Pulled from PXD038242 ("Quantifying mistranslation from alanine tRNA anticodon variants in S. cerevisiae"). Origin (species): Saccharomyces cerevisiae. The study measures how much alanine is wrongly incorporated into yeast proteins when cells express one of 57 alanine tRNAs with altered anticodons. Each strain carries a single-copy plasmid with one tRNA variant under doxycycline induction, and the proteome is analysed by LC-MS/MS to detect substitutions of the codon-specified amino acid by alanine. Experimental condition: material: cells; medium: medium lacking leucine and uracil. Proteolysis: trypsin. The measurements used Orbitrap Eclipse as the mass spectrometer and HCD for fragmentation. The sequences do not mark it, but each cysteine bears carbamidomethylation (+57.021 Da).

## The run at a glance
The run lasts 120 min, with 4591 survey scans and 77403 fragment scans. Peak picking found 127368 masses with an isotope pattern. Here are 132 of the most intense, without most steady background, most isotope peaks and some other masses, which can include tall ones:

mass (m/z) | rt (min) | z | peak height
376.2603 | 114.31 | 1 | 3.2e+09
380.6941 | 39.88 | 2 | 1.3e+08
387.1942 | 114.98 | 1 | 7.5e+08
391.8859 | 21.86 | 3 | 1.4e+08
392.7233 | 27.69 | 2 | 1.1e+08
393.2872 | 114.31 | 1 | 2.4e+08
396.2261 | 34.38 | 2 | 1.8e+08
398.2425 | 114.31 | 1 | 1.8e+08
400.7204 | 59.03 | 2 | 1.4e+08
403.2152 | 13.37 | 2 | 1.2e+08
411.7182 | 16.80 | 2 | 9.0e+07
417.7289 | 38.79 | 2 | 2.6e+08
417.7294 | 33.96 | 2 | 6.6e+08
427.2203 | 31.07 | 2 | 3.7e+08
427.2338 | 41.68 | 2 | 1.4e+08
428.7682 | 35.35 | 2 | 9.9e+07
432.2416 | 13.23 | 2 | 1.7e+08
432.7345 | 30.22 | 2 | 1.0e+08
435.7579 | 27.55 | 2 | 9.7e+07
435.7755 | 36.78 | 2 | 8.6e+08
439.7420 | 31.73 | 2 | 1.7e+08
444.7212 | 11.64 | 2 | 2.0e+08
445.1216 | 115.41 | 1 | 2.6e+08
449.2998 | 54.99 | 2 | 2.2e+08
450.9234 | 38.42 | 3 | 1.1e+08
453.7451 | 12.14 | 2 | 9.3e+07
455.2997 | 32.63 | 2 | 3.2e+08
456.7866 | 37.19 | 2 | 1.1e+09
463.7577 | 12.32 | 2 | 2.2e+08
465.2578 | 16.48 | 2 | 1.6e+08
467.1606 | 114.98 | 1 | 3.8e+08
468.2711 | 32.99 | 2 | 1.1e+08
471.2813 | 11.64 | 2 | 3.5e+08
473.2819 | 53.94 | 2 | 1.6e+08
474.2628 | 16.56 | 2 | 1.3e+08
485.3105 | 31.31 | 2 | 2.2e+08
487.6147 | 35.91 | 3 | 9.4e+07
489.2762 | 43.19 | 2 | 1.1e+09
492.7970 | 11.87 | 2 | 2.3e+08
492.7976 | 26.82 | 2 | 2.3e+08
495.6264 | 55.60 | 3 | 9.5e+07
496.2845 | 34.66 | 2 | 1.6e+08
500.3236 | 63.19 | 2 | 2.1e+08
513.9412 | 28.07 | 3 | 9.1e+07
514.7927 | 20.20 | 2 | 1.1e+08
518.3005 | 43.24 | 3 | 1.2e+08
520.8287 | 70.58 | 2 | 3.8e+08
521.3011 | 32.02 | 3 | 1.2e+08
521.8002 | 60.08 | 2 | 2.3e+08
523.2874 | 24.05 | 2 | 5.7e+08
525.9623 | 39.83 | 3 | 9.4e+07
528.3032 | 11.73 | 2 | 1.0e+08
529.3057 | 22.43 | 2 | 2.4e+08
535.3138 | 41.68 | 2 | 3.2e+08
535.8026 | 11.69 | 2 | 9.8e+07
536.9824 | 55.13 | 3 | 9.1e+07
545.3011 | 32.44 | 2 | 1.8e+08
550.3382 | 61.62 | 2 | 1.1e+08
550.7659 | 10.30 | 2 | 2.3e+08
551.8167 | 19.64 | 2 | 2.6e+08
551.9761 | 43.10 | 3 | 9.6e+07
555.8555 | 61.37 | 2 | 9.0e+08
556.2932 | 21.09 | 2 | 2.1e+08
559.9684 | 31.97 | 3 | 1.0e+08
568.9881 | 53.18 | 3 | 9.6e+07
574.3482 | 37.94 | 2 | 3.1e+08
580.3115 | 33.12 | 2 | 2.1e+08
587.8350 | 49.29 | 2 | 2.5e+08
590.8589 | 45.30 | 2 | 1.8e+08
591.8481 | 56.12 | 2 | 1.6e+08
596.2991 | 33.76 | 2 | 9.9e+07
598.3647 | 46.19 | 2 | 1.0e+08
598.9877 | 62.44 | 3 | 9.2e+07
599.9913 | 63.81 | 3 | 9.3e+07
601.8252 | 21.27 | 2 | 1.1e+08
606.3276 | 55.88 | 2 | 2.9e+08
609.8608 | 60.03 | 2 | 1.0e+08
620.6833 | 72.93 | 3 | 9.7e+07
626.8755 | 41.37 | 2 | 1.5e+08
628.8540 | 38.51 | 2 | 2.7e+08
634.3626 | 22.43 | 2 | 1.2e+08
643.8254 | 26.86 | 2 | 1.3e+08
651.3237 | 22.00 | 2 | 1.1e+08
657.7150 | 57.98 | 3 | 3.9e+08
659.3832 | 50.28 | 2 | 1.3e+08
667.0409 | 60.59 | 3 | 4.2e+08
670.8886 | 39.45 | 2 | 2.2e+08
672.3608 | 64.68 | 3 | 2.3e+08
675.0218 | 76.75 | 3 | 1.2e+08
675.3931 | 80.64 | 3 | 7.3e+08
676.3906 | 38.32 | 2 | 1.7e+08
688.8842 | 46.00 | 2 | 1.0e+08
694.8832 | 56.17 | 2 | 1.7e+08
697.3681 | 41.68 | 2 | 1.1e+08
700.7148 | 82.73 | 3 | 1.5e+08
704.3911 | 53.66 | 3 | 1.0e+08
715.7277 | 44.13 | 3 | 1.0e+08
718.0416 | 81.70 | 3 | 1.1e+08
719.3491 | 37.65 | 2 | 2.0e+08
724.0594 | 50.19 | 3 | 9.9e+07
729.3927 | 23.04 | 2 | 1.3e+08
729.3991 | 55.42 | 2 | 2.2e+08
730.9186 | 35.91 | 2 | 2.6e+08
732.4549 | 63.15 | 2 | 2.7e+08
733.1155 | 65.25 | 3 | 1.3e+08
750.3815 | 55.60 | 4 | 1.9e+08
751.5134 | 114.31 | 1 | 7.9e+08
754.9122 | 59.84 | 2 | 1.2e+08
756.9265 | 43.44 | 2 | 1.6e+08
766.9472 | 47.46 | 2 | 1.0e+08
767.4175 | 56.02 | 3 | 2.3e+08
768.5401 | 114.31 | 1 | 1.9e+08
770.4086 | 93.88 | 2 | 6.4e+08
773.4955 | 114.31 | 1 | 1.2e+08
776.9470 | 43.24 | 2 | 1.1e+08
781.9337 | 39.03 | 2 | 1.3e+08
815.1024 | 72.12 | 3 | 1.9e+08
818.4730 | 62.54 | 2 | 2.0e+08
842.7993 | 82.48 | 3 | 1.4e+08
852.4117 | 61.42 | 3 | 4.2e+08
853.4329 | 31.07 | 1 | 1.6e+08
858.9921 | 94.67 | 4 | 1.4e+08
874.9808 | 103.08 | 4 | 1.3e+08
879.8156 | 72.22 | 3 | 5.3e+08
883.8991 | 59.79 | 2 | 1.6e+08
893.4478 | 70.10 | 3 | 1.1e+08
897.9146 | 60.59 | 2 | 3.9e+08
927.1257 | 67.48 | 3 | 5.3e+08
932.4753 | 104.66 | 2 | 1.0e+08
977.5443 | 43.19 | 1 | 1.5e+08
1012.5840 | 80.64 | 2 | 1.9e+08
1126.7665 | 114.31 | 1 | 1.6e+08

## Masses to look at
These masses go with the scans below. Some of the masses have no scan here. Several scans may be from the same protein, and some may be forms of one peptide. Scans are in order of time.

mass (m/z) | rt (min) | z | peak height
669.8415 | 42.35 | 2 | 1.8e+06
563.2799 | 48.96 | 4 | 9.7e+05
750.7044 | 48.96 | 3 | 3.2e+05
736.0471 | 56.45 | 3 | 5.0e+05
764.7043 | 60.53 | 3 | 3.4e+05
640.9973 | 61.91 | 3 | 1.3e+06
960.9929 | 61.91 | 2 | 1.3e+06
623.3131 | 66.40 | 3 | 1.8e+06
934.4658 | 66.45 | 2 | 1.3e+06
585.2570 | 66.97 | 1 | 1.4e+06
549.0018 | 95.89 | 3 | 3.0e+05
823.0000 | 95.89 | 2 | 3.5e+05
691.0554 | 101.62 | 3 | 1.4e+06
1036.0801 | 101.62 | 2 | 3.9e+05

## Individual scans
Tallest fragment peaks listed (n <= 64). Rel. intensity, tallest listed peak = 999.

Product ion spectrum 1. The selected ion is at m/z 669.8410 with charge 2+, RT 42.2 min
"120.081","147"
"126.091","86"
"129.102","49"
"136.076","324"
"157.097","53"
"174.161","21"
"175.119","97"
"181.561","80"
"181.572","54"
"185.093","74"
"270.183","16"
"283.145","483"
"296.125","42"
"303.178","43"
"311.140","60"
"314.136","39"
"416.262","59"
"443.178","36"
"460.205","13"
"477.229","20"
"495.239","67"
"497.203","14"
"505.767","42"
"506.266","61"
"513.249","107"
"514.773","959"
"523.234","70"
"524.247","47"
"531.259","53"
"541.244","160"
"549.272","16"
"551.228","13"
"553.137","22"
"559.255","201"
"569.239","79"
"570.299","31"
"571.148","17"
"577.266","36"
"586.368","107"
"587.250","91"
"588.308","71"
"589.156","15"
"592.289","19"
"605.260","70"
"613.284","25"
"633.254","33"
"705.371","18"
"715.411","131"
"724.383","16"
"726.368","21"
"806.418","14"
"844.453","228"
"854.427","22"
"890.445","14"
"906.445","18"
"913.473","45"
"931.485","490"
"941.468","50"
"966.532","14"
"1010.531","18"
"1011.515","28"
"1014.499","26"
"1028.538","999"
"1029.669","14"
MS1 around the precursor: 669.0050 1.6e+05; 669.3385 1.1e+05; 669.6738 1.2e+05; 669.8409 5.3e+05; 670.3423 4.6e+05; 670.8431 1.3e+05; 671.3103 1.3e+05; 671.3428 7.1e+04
Proposed peptide: YFPSEEK(+42.01)LQR, probability 99%
Fragment ions: y8 = 1028.538; y8^2+ = 514.773; y7 = 931.485; a2 = 283.145; Y immonium = 136.076; y6 = 844.453; F immonium = 120.081; y5 = 715.411; y4 = 586.368; y1 = 175.119; K(ac)-NH3 immonium = 126.091; internal-PS = 185.093; y9^2+ = 588.308; b2 = 311.140; y3 = 416.262; internal-PS-CO = 157.097; y7-H2O = 913.473; y2 = 303.178; internal-PSE-H2O = 296.125; y8-H2O^2+ = 505.767; internal-PSE = 314.136; internal-PSEE = 443.178; y8-NH3 = 1011.515; internal-PSEEK(+42.01) = 613.284; internal-PSEEK(+42.01)L = 726.368; y8-H2O = 1010.531

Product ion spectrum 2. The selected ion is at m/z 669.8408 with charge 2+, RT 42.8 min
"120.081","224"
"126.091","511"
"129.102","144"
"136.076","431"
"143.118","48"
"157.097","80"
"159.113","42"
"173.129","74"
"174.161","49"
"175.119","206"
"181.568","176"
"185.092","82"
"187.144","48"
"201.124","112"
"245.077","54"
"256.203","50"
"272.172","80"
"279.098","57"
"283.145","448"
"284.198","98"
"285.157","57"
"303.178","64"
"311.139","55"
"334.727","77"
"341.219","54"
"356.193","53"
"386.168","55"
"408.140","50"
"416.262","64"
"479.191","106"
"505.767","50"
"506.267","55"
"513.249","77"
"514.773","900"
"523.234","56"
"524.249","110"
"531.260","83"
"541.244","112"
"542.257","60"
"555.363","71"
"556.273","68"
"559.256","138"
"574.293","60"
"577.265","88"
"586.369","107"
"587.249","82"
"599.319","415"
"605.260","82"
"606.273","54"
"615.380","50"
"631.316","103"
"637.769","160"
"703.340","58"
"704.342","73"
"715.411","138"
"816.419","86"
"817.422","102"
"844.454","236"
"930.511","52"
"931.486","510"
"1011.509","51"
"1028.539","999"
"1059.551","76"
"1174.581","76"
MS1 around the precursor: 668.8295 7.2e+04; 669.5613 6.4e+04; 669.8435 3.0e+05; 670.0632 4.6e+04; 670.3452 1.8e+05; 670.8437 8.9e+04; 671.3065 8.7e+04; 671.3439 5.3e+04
The same precursor as scan 1. The peaks in common include scan 1's y2, y3, y4, y5, y6, y7, y8 and y8^2+.
Proposed peptide: YFPSEEK(+42.01)LQR, probability 99%
Fragment ions: y8 = 1028.539; y8^2+ = 514.773; K(ac)-NH3 immonium = 126.091; y7 = 931.486; a2 = 283.145; Y immonium = 136.076; y6 = 844.454; F immonium = 120.081; y1 = 175.119; y5 = 715.411; y4 = 586.369; internal-K(+42.01)L = 284.198; internal-PS = 185.092; internal-PS-CO = 157.097; y3 = 416.262; y2 = 303.178; b2 = 311.139; y8-H2O^2+ 13C = 506.267; y8-NH3 = 1011.509; internal-K(+42.01)L-CO = 256.203; y8-H2O^2+ = 505.767; K(ac) immonium = 143.118

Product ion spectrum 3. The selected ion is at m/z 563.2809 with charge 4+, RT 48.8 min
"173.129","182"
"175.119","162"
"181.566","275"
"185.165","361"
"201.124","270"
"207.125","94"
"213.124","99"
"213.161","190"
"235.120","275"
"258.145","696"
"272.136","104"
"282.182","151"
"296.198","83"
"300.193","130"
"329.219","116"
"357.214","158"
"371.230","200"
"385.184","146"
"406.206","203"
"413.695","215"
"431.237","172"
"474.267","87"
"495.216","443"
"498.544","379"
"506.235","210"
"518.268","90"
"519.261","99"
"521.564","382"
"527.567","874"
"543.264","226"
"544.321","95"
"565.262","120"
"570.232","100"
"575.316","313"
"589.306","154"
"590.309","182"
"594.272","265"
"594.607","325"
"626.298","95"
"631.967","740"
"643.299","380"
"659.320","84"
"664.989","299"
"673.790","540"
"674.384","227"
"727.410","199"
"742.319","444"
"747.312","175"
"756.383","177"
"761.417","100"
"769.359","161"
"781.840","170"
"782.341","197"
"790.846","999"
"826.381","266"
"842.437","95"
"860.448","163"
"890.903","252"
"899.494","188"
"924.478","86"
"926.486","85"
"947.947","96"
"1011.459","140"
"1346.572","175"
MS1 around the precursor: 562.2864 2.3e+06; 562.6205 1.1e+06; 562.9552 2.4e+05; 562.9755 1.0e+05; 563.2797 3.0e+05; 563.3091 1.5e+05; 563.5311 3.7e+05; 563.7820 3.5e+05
Proposed peptide: SGLVLSLPHGYDGQGPEHSSGR, probability 99%
Fragment ions: y15^2+ = 790.846; y15^3+ = 527.567; y18^3+ = 631.967; b3 = 258.145; y13^2+ = 673.790; y14^2+ = 742.319; y14^3+ = 495.216; internal-LV-CO = 185.165; y17^3+ 13C = 594.607; y19^3+ = 664.989; internal-PH = 235.120; internal-LS = 201.124; y8 = 826.381; y17^3+ = 594.272; y17^2+ = 890.903; y5 = 543.264; y8^2+ = 413.695; y10^2+ = 506.235; y4 = 406.206; y15-NH3^2+ = 782.341; internal-LV = 213.161; internal-LS-CO = 173.129; y13 = 1346.572; y15-H2O^2+ = 781.840; y1 = 175.119; y7 = 769.359; b4 = 357.214; internal-VLS-H2O = 282.182; y7^2+ = 385.184; y10 = 1011.459; internal-VLS = 300.193; y16^3+ = 565.262; a4 = 329.219; y5^2+ = 272.136; internal-PHGYD = 570.232; internal-PH-CO = 207.125

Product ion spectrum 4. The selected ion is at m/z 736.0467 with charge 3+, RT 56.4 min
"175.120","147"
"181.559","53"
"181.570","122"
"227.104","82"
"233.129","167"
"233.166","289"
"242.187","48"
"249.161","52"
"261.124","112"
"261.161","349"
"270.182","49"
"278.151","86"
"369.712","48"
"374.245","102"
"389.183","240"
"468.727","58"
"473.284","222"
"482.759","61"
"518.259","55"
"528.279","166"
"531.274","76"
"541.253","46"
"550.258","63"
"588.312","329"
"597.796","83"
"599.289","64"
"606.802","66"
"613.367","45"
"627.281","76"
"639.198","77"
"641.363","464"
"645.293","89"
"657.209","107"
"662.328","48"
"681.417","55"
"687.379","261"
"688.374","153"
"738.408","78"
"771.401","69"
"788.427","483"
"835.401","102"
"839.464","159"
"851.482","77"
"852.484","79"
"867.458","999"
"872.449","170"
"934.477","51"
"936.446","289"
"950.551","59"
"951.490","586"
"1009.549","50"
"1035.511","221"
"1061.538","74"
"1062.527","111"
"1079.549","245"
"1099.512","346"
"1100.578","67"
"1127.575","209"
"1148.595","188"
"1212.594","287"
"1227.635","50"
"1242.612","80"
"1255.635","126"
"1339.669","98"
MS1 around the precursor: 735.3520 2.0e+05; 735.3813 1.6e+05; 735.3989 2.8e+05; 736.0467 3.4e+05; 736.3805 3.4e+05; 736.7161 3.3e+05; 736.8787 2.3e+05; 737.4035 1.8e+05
Proposed peptide: ERIEIPEPYQYTVDQK(+42.01)R, probability 99%
Fragment ions: b7 = 867.458; y7 = 951.490; y6 = 788.427; b5 = 641.363; y4 = 588.312; y5 = 687.379; y8 = 1079.549; internal-PYQ = 389.183; y3 = 473.284; b9 = 1127.575; internal-PY-CO = 233.129; b4 = 528.279; a7 = 839.464; y1 = 175.120; b10 = 1255.635; internal-PY = 261.124; y8-NH3 = 1062.527; y10 = 1339.669; internal-PE = 227.104; y9 = 1242.612; b6 = 738.408; y8-H2O^2+ = 531.274; y8-H2O = 1061.538; y6-NH3 = 771.401; b8^2+ = 482.759; a10 = 1227.635; b6^2+ = 369.712; a5 = 613.367

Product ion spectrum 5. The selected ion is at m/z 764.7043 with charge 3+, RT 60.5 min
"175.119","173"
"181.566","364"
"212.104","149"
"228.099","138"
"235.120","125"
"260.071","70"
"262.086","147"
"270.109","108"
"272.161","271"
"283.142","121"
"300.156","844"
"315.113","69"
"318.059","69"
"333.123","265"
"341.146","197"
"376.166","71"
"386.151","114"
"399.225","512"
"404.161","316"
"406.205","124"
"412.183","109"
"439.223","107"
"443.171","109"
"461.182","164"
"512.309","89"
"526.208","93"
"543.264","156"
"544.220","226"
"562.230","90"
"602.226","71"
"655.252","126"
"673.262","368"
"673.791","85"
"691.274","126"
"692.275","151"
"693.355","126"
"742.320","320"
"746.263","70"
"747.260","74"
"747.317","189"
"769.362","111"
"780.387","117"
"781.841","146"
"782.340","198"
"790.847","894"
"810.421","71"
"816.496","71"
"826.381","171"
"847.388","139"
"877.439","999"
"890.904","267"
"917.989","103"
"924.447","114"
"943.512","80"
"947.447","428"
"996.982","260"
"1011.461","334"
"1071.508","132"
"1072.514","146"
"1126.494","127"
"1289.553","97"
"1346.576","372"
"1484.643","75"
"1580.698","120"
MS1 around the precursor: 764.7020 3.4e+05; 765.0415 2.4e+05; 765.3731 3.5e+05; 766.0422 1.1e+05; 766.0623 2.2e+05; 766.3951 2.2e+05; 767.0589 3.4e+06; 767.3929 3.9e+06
Against scan 3, this peptide measures about 42.00 Da heavier. Recurring here: scan 3's y7, y8, y10, y13, y13^2+, y14^2+, y15^2+ and y17^2+.
Proposed peptide: (+42.01)-SGLVLSLPHGYDGQGPEHSSGR, probability 80%
Fragment ions: y15^2+ = 790.847; b3 = 300.156; b4 = 399.225; y18^2+ = 947.447; y13 = 1346.576; y10 = 1011.461; y14^2+ = 742.320; a3 = 272.161; y17^2+ = 890.904; y19^2+ = 996.982; y15-NH3^2+ = 782.340; y1 = 175.119; y8 = 826.381; y5 = 543.264; y15-H2O^2+ = 781.841; y16^2+ = 847.388; y11 = 1126.494; internal-PH = 235.120; y4 = 406.205; internal-QGP = 283.142; y15 = 1580.698; y7 = 769.362; internal-QGPE = 412.183; y12 = 1289.553; b5 = 512.309; y13^2+ = 673.791

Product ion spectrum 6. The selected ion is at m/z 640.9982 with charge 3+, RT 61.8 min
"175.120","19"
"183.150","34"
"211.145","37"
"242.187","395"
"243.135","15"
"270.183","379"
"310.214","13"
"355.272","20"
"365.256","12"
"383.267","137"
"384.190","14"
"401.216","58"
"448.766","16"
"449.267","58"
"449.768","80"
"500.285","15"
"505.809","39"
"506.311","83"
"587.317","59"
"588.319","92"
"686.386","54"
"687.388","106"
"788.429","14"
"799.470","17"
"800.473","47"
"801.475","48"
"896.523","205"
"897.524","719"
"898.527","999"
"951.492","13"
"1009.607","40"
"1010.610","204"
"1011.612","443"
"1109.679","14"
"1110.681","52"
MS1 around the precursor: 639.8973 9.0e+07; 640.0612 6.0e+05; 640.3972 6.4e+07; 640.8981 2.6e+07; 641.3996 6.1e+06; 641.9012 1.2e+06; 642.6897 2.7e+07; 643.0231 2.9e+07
Relative to scan 4, this peptide measures about 285.15 Da lighter. Shared peaks include that scan's y1, y4, y5, y6 and y7. Moved by the same mass: that scan's b4 to 243.135 (b2 here).
Proposed peptide: IEIPEPYQYTVDQK(+42.01)R, probability 90%
Fragment ions: y5 = 687.388; y4 = 588.319; y1 = 175.120; b2 = 243.135; y6 = 788.429; y7 = 951.492

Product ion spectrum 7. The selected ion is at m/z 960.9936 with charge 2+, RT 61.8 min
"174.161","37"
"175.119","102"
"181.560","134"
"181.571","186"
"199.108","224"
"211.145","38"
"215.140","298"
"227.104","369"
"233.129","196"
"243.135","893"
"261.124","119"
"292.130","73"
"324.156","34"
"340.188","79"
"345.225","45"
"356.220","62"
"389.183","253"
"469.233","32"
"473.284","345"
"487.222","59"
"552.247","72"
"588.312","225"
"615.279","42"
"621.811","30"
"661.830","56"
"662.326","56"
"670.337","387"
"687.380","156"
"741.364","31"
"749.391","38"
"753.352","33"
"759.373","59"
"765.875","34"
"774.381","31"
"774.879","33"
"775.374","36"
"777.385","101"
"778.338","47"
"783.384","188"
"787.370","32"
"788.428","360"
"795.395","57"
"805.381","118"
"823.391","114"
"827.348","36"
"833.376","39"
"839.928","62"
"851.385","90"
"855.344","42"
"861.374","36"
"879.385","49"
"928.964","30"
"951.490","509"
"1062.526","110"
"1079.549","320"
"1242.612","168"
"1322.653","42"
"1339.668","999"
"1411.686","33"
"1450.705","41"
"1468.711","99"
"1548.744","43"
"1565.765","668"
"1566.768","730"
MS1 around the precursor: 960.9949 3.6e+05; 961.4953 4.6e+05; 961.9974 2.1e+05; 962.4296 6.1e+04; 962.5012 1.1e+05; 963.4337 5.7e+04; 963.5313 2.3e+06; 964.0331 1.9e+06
Same neutral mass as scan 6, in a different charge state and at about the same time. The peaks in common include that scan's b2, y1, y4, y5, y6 and y7.
Proposed peptide: IEIPEPYQYTVDQK(+42.01)R, probability 99%
Fragment ions: y10 = 1339.668; b2 = 243.135; y12 13C = 1566.768; y12 = 1565.765; y7 = 951.490; y10^2+ = 670.337; internal-PE = 227.104; y6 = 788.428; y3 = 473.284; y8 = 1079.549; a2 = 215.140; internal-PYQ = 389.183; y4 = 588.312; internal-PE-CO = 199.108; internal-PY-CO = 233.129; y12^2+ = 783.384; y9 = 1242.612; y5 = 687.380; internal-PY = 261.124; y8-NH3 = 1062.526; y1 = 175.119; y11 = 1468.711; internal-EIP = 340.188; internal-YQ = 292.130; internal-PYQY = 552.247; b3 = 356.220; y13^2+ = 839.928; internal-PEPY = 487.222; y10-NH3^2+ 13C = 662.326; y10-NH3^2+ = 661.830; internal-PEPYQY = 778.338; y2 = 345.225; y12-NH3 = 1548.744; internal-PEPYQ = 615.279; y10-NH3 = 1322.653; y11-H2O = 1450.705; internal-IP = 211.145; y12-NH3^2+ 13C = 775.374; internal-PEP = 324.156; y12-NH3^2+ = 774.879; internal-EIPE = 469.233; y12-H2O^2+ = 774.381; y9^2+ = 621.811

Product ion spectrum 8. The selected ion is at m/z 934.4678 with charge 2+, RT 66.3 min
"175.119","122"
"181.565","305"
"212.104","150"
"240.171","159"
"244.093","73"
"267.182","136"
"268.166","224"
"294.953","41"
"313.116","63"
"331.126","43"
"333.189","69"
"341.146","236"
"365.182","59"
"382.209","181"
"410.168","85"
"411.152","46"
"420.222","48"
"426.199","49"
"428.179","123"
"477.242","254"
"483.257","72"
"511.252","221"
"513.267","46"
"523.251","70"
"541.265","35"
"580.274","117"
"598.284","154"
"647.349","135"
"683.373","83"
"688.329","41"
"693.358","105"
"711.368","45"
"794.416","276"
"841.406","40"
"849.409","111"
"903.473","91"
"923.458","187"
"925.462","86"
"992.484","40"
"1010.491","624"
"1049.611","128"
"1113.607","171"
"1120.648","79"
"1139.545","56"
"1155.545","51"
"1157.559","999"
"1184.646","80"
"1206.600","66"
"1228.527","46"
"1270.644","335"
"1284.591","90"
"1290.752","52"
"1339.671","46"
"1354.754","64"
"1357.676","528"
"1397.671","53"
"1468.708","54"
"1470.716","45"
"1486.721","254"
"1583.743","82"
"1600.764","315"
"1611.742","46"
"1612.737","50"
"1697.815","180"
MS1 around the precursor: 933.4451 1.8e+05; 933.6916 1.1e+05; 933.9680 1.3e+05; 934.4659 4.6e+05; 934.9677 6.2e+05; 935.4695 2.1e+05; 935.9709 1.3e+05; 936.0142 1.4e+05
Proposed peptide: K(+42.01)PNESIFSEFK(+42.01)GSSAR, probability 90%
Fragment ions: y10 = 1157.559; y9 = 1010.491; y12 = 1357.676; y11 = 1270.644; y14 = 1600.764; y7 = 794.416; y5 = 477.242; y13 = 1486.721; internal-PNE = 341.146; b2 = 268.166; b4 = 511.252; y8 = 923.458; b3 = 382.209; y15 = 1697.815; a2 = 240.171; b5 = 598.284; internal-PN = 212.104; y6 = 647.349; internal-PNES = 428.179; y1 = 175.119; b5-H2O = 580.274; y15^2+ = 849.409; b6-H2O = 693.358; p-H2O^2+ = 925.462; a6 = 683.373; y14-NH3 = 1583.743; internal-NE = 244.093; a4 = 483.257; y3 = 333.189; internal-NES-H2O = 313.116; b3-NH3 = 365.182; y10-H2O = 1139.545; y13-H2O = 1468.708; y4 = 420.222; y12-H2O = 1339.671; b6 = 711.368; internal-NES = 331.126; internal-PNESIF = 688.329; y9-H2O = 992.484; b7-NH3 = 841.406; internal-PNESI = 541.265

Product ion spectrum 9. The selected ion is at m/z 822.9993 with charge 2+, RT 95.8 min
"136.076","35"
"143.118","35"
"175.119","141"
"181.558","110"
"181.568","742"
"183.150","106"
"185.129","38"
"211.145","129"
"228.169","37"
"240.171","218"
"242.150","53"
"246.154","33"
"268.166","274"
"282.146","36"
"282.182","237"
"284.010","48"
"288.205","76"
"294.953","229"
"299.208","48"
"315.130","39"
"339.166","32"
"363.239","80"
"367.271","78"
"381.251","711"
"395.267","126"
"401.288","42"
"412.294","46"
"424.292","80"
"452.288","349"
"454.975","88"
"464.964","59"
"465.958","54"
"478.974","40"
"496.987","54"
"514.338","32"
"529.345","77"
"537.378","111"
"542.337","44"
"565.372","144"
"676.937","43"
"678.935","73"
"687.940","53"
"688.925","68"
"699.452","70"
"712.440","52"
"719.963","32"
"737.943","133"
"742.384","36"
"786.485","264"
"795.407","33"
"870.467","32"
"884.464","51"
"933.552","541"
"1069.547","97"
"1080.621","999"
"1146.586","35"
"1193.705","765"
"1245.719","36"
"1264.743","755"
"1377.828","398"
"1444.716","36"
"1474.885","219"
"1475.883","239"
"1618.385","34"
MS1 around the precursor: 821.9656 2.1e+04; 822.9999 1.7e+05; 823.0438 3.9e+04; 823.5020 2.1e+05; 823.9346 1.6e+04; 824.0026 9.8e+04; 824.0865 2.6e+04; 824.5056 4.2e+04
Proposed peptide: K(+42.01)PLALFFSK(+42.01)QLLR, probability 90%
Fragment ions: y8 = 1080.621; y9 = 1193.705; y10 = 1264.743; b3 = 381.251; y7 = 933.552; y11 = 1377.828; b4 = 452.288; b2 = 268.166; y6 = 786.485; y12 13C = 1475.883; internal-PLA = 282.182; y12 = 1474.885; a2 = 240.171; b5 = 565.372; y1 = 175.119; y12^2+ = 737.943; internal-PL = 211.145; internal-PLAL = 395.267; a5 = 537.378; internal-PL-CO = 183.150; a4 = 424.292; b3-H2O = 363.239; y4 = 529.345; y2 = 288.205; y5 = 699.452; internal-QL = 242.150; b6 = 712.440; internal-PLALF = 542.337; y3 = 401.288; internal-LA = 185.129; a1 = 143.118

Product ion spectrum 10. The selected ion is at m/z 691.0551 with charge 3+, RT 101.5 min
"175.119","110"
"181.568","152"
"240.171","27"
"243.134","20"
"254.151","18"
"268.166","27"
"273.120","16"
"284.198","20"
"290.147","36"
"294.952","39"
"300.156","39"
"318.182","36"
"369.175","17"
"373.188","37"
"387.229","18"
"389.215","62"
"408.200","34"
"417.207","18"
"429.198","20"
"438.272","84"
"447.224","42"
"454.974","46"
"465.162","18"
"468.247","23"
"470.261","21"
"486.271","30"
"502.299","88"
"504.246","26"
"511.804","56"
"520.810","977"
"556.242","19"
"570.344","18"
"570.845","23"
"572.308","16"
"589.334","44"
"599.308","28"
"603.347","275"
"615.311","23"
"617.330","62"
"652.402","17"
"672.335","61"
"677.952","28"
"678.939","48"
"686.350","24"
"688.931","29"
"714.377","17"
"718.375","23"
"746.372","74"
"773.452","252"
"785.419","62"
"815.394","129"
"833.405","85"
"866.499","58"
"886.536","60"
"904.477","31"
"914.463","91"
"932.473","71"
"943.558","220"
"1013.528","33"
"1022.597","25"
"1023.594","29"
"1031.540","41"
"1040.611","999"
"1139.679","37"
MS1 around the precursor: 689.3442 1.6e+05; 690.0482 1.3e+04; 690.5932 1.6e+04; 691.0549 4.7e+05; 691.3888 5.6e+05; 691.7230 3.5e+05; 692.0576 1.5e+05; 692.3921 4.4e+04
Proposed peptide: FGLEGLESVVPGIK(+42.01)TLVDR, probability 99%
Fragment ions: y9 = 1040.611; y9^2+ = 520.810; y5 = 603.347; y6 = 773.452; y8 = 943.558; b8-H2O = 815.394; y1 = 175.119; b9-H2O = 914.463; y4 = 502.299; b8 = 833.405; internal-PGIK(+42.01) = 438.272; b7 = 746.372; b9 = 932.473; y3 = 389.215; b6 = 617.330; y7 = 886.536; y9-H2O^2+ = 511.804; a6 = 589.334; b4 = 447.224; b10 = 1031.540; internal-GLE = 300.156; y10 = 1139.679; b3 = 318.182; y2 = 290.147; b10-H2O = 1013.528; a9 = 904.477; y9-H2O 13C = 1023.594; internal-PGI = 268.166; b5 = 504.246; y9-H2O = 1022.597; a7 = 718.375; y10^2+ 13C = 570.845; internal-IK(+42.01) = 284.198; internal-LE = 243.134; internal-EGLE = 429.198; y10^2+ = 570.344; internal-VPG = 254.151; y6^2+ = 387.229; internal-PGIK(+42.01)TL = 652.402; y2-NH3 = 273.120

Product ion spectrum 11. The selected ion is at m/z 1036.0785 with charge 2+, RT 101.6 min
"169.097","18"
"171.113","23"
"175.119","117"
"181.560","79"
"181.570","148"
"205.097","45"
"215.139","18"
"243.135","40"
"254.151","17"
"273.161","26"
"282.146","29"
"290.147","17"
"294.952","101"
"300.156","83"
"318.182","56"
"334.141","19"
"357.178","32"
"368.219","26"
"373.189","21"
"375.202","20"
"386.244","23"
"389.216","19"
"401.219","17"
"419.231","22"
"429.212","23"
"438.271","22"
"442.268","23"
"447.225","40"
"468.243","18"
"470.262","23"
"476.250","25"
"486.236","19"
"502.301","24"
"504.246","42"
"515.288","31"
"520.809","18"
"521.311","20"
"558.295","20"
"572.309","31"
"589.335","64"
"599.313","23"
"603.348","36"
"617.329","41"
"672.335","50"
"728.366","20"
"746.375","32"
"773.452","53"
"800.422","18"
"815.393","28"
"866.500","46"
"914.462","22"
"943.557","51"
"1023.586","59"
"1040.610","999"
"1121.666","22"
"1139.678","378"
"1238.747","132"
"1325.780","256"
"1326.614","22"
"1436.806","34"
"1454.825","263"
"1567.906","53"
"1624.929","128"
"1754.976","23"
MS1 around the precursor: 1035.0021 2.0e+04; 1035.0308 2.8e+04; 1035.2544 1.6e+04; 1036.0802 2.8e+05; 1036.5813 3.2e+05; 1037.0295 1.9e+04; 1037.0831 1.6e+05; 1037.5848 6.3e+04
The same neutral mass as scan 10, in a different charge state and at about the same time. The peaks in common include scan 10's y3, y4, y5, y6, y8, y9, y9^2+ and y10.
Proposed peptide: FGLEGLESVVPGIK(+42.01)TLVDR, probability 99%
Fragment ions: y9 = 1040.610; y10 = 1139.678; y13 = 1454.825; y12 = 1325.780; y11 = 1238.747; y15 = 1624.929; y1 = 175.119; internal-GLE = 300.156; a6 = 589.335; y9-NH3 = 1023.586; b3 = 318.182; y14 = 1567.906; y6 = 773.452; y8 = 943.557; b2 = 205.097; b5 = 504.246; b6 = 617.329; b4 = 447.225; internal-LE = 243.135; y5 = 603.348; y13-H2O = 1436.806; internal-GLEG = 357.178; b7 = 746.375; internal-GLE-H2O = 282.146; b8-H2O = 815.393; a5 = 476.250; y4 = 502.301; b4-H2O = 429.212; internal-GIK(+42.01)T = 442.268; internal-GL = 171.113; internal-PGIK(+42.01) = 438.271; b9-H2O = 914.462; a4 = 419.231; y10-H2O = 1121.666; b7-H2O = 728.366; y9^2+ 13C = 521.311; y3 = 389.216; b5-H2O = 486.236; internal-TL = 215.139; y9^2+ = 520.809; internal-VPG = 254.151; y2 = 290.147

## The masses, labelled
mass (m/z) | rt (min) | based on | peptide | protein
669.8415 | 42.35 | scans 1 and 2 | YFPSEEK(+42.01)LQR | KGD1
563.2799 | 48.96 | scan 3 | SGLVLSLPHGYDGQGPEHSSGR | KGD1
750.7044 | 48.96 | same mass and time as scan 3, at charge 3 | SGLVLSLPHGYDGQGPEHSSGR | KGD1
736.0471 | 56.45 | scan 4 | ERIEIPEPYQYTVDQK(+42.01)R | KGD1
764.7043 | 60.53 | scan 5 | (+42.01)-SGLVLSLPHGYDGQGPEHSSGR (uncertain) | KGD1, if the peptide is right
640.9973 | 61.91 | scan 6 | IEIPEPYQYTVDQK(+42.01)R | KGD1
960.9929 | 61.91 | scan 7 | IEIPEPYQYTVDQK(+42.01)R | KGD1
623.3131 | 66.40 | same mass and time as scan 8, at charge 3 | K(+42.01)PNESIFSEFK(+42.01)GSSAR | KGD1
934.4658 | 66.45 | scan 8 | K(+42.01)PNESIFSEFK(+42.01)GSSAR | KGD1
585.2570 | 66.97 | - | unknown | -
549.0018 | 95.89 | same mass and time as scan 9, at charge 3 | K(+42.01)PLALFFSK(+42.01)QLLR | KGD1
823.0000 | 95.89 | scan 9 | K(+42.01)PLALFFSK(+42.01)QLLR | KGD1
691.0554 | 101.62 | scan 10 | FGLEGLESVVPGIK(+42.01)TLVDR | KGD1
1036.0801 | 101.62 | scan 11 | FGLEGLESVVPGIK(+42.01)TLVDR | KGD1

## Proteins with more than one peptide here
- Scans 1, 2, 3, 4, 6, 7, 8, 9, 10 and 11: 7 peptides of 2-oxoglutarate dehydrogenase, mitochondrial (KGD1, P20967). These scans cover residues 230-246, 272-290, 318-333, 767-788, 802-811 and 843-855 of its 1014 residues. Scan 5 may belong here too.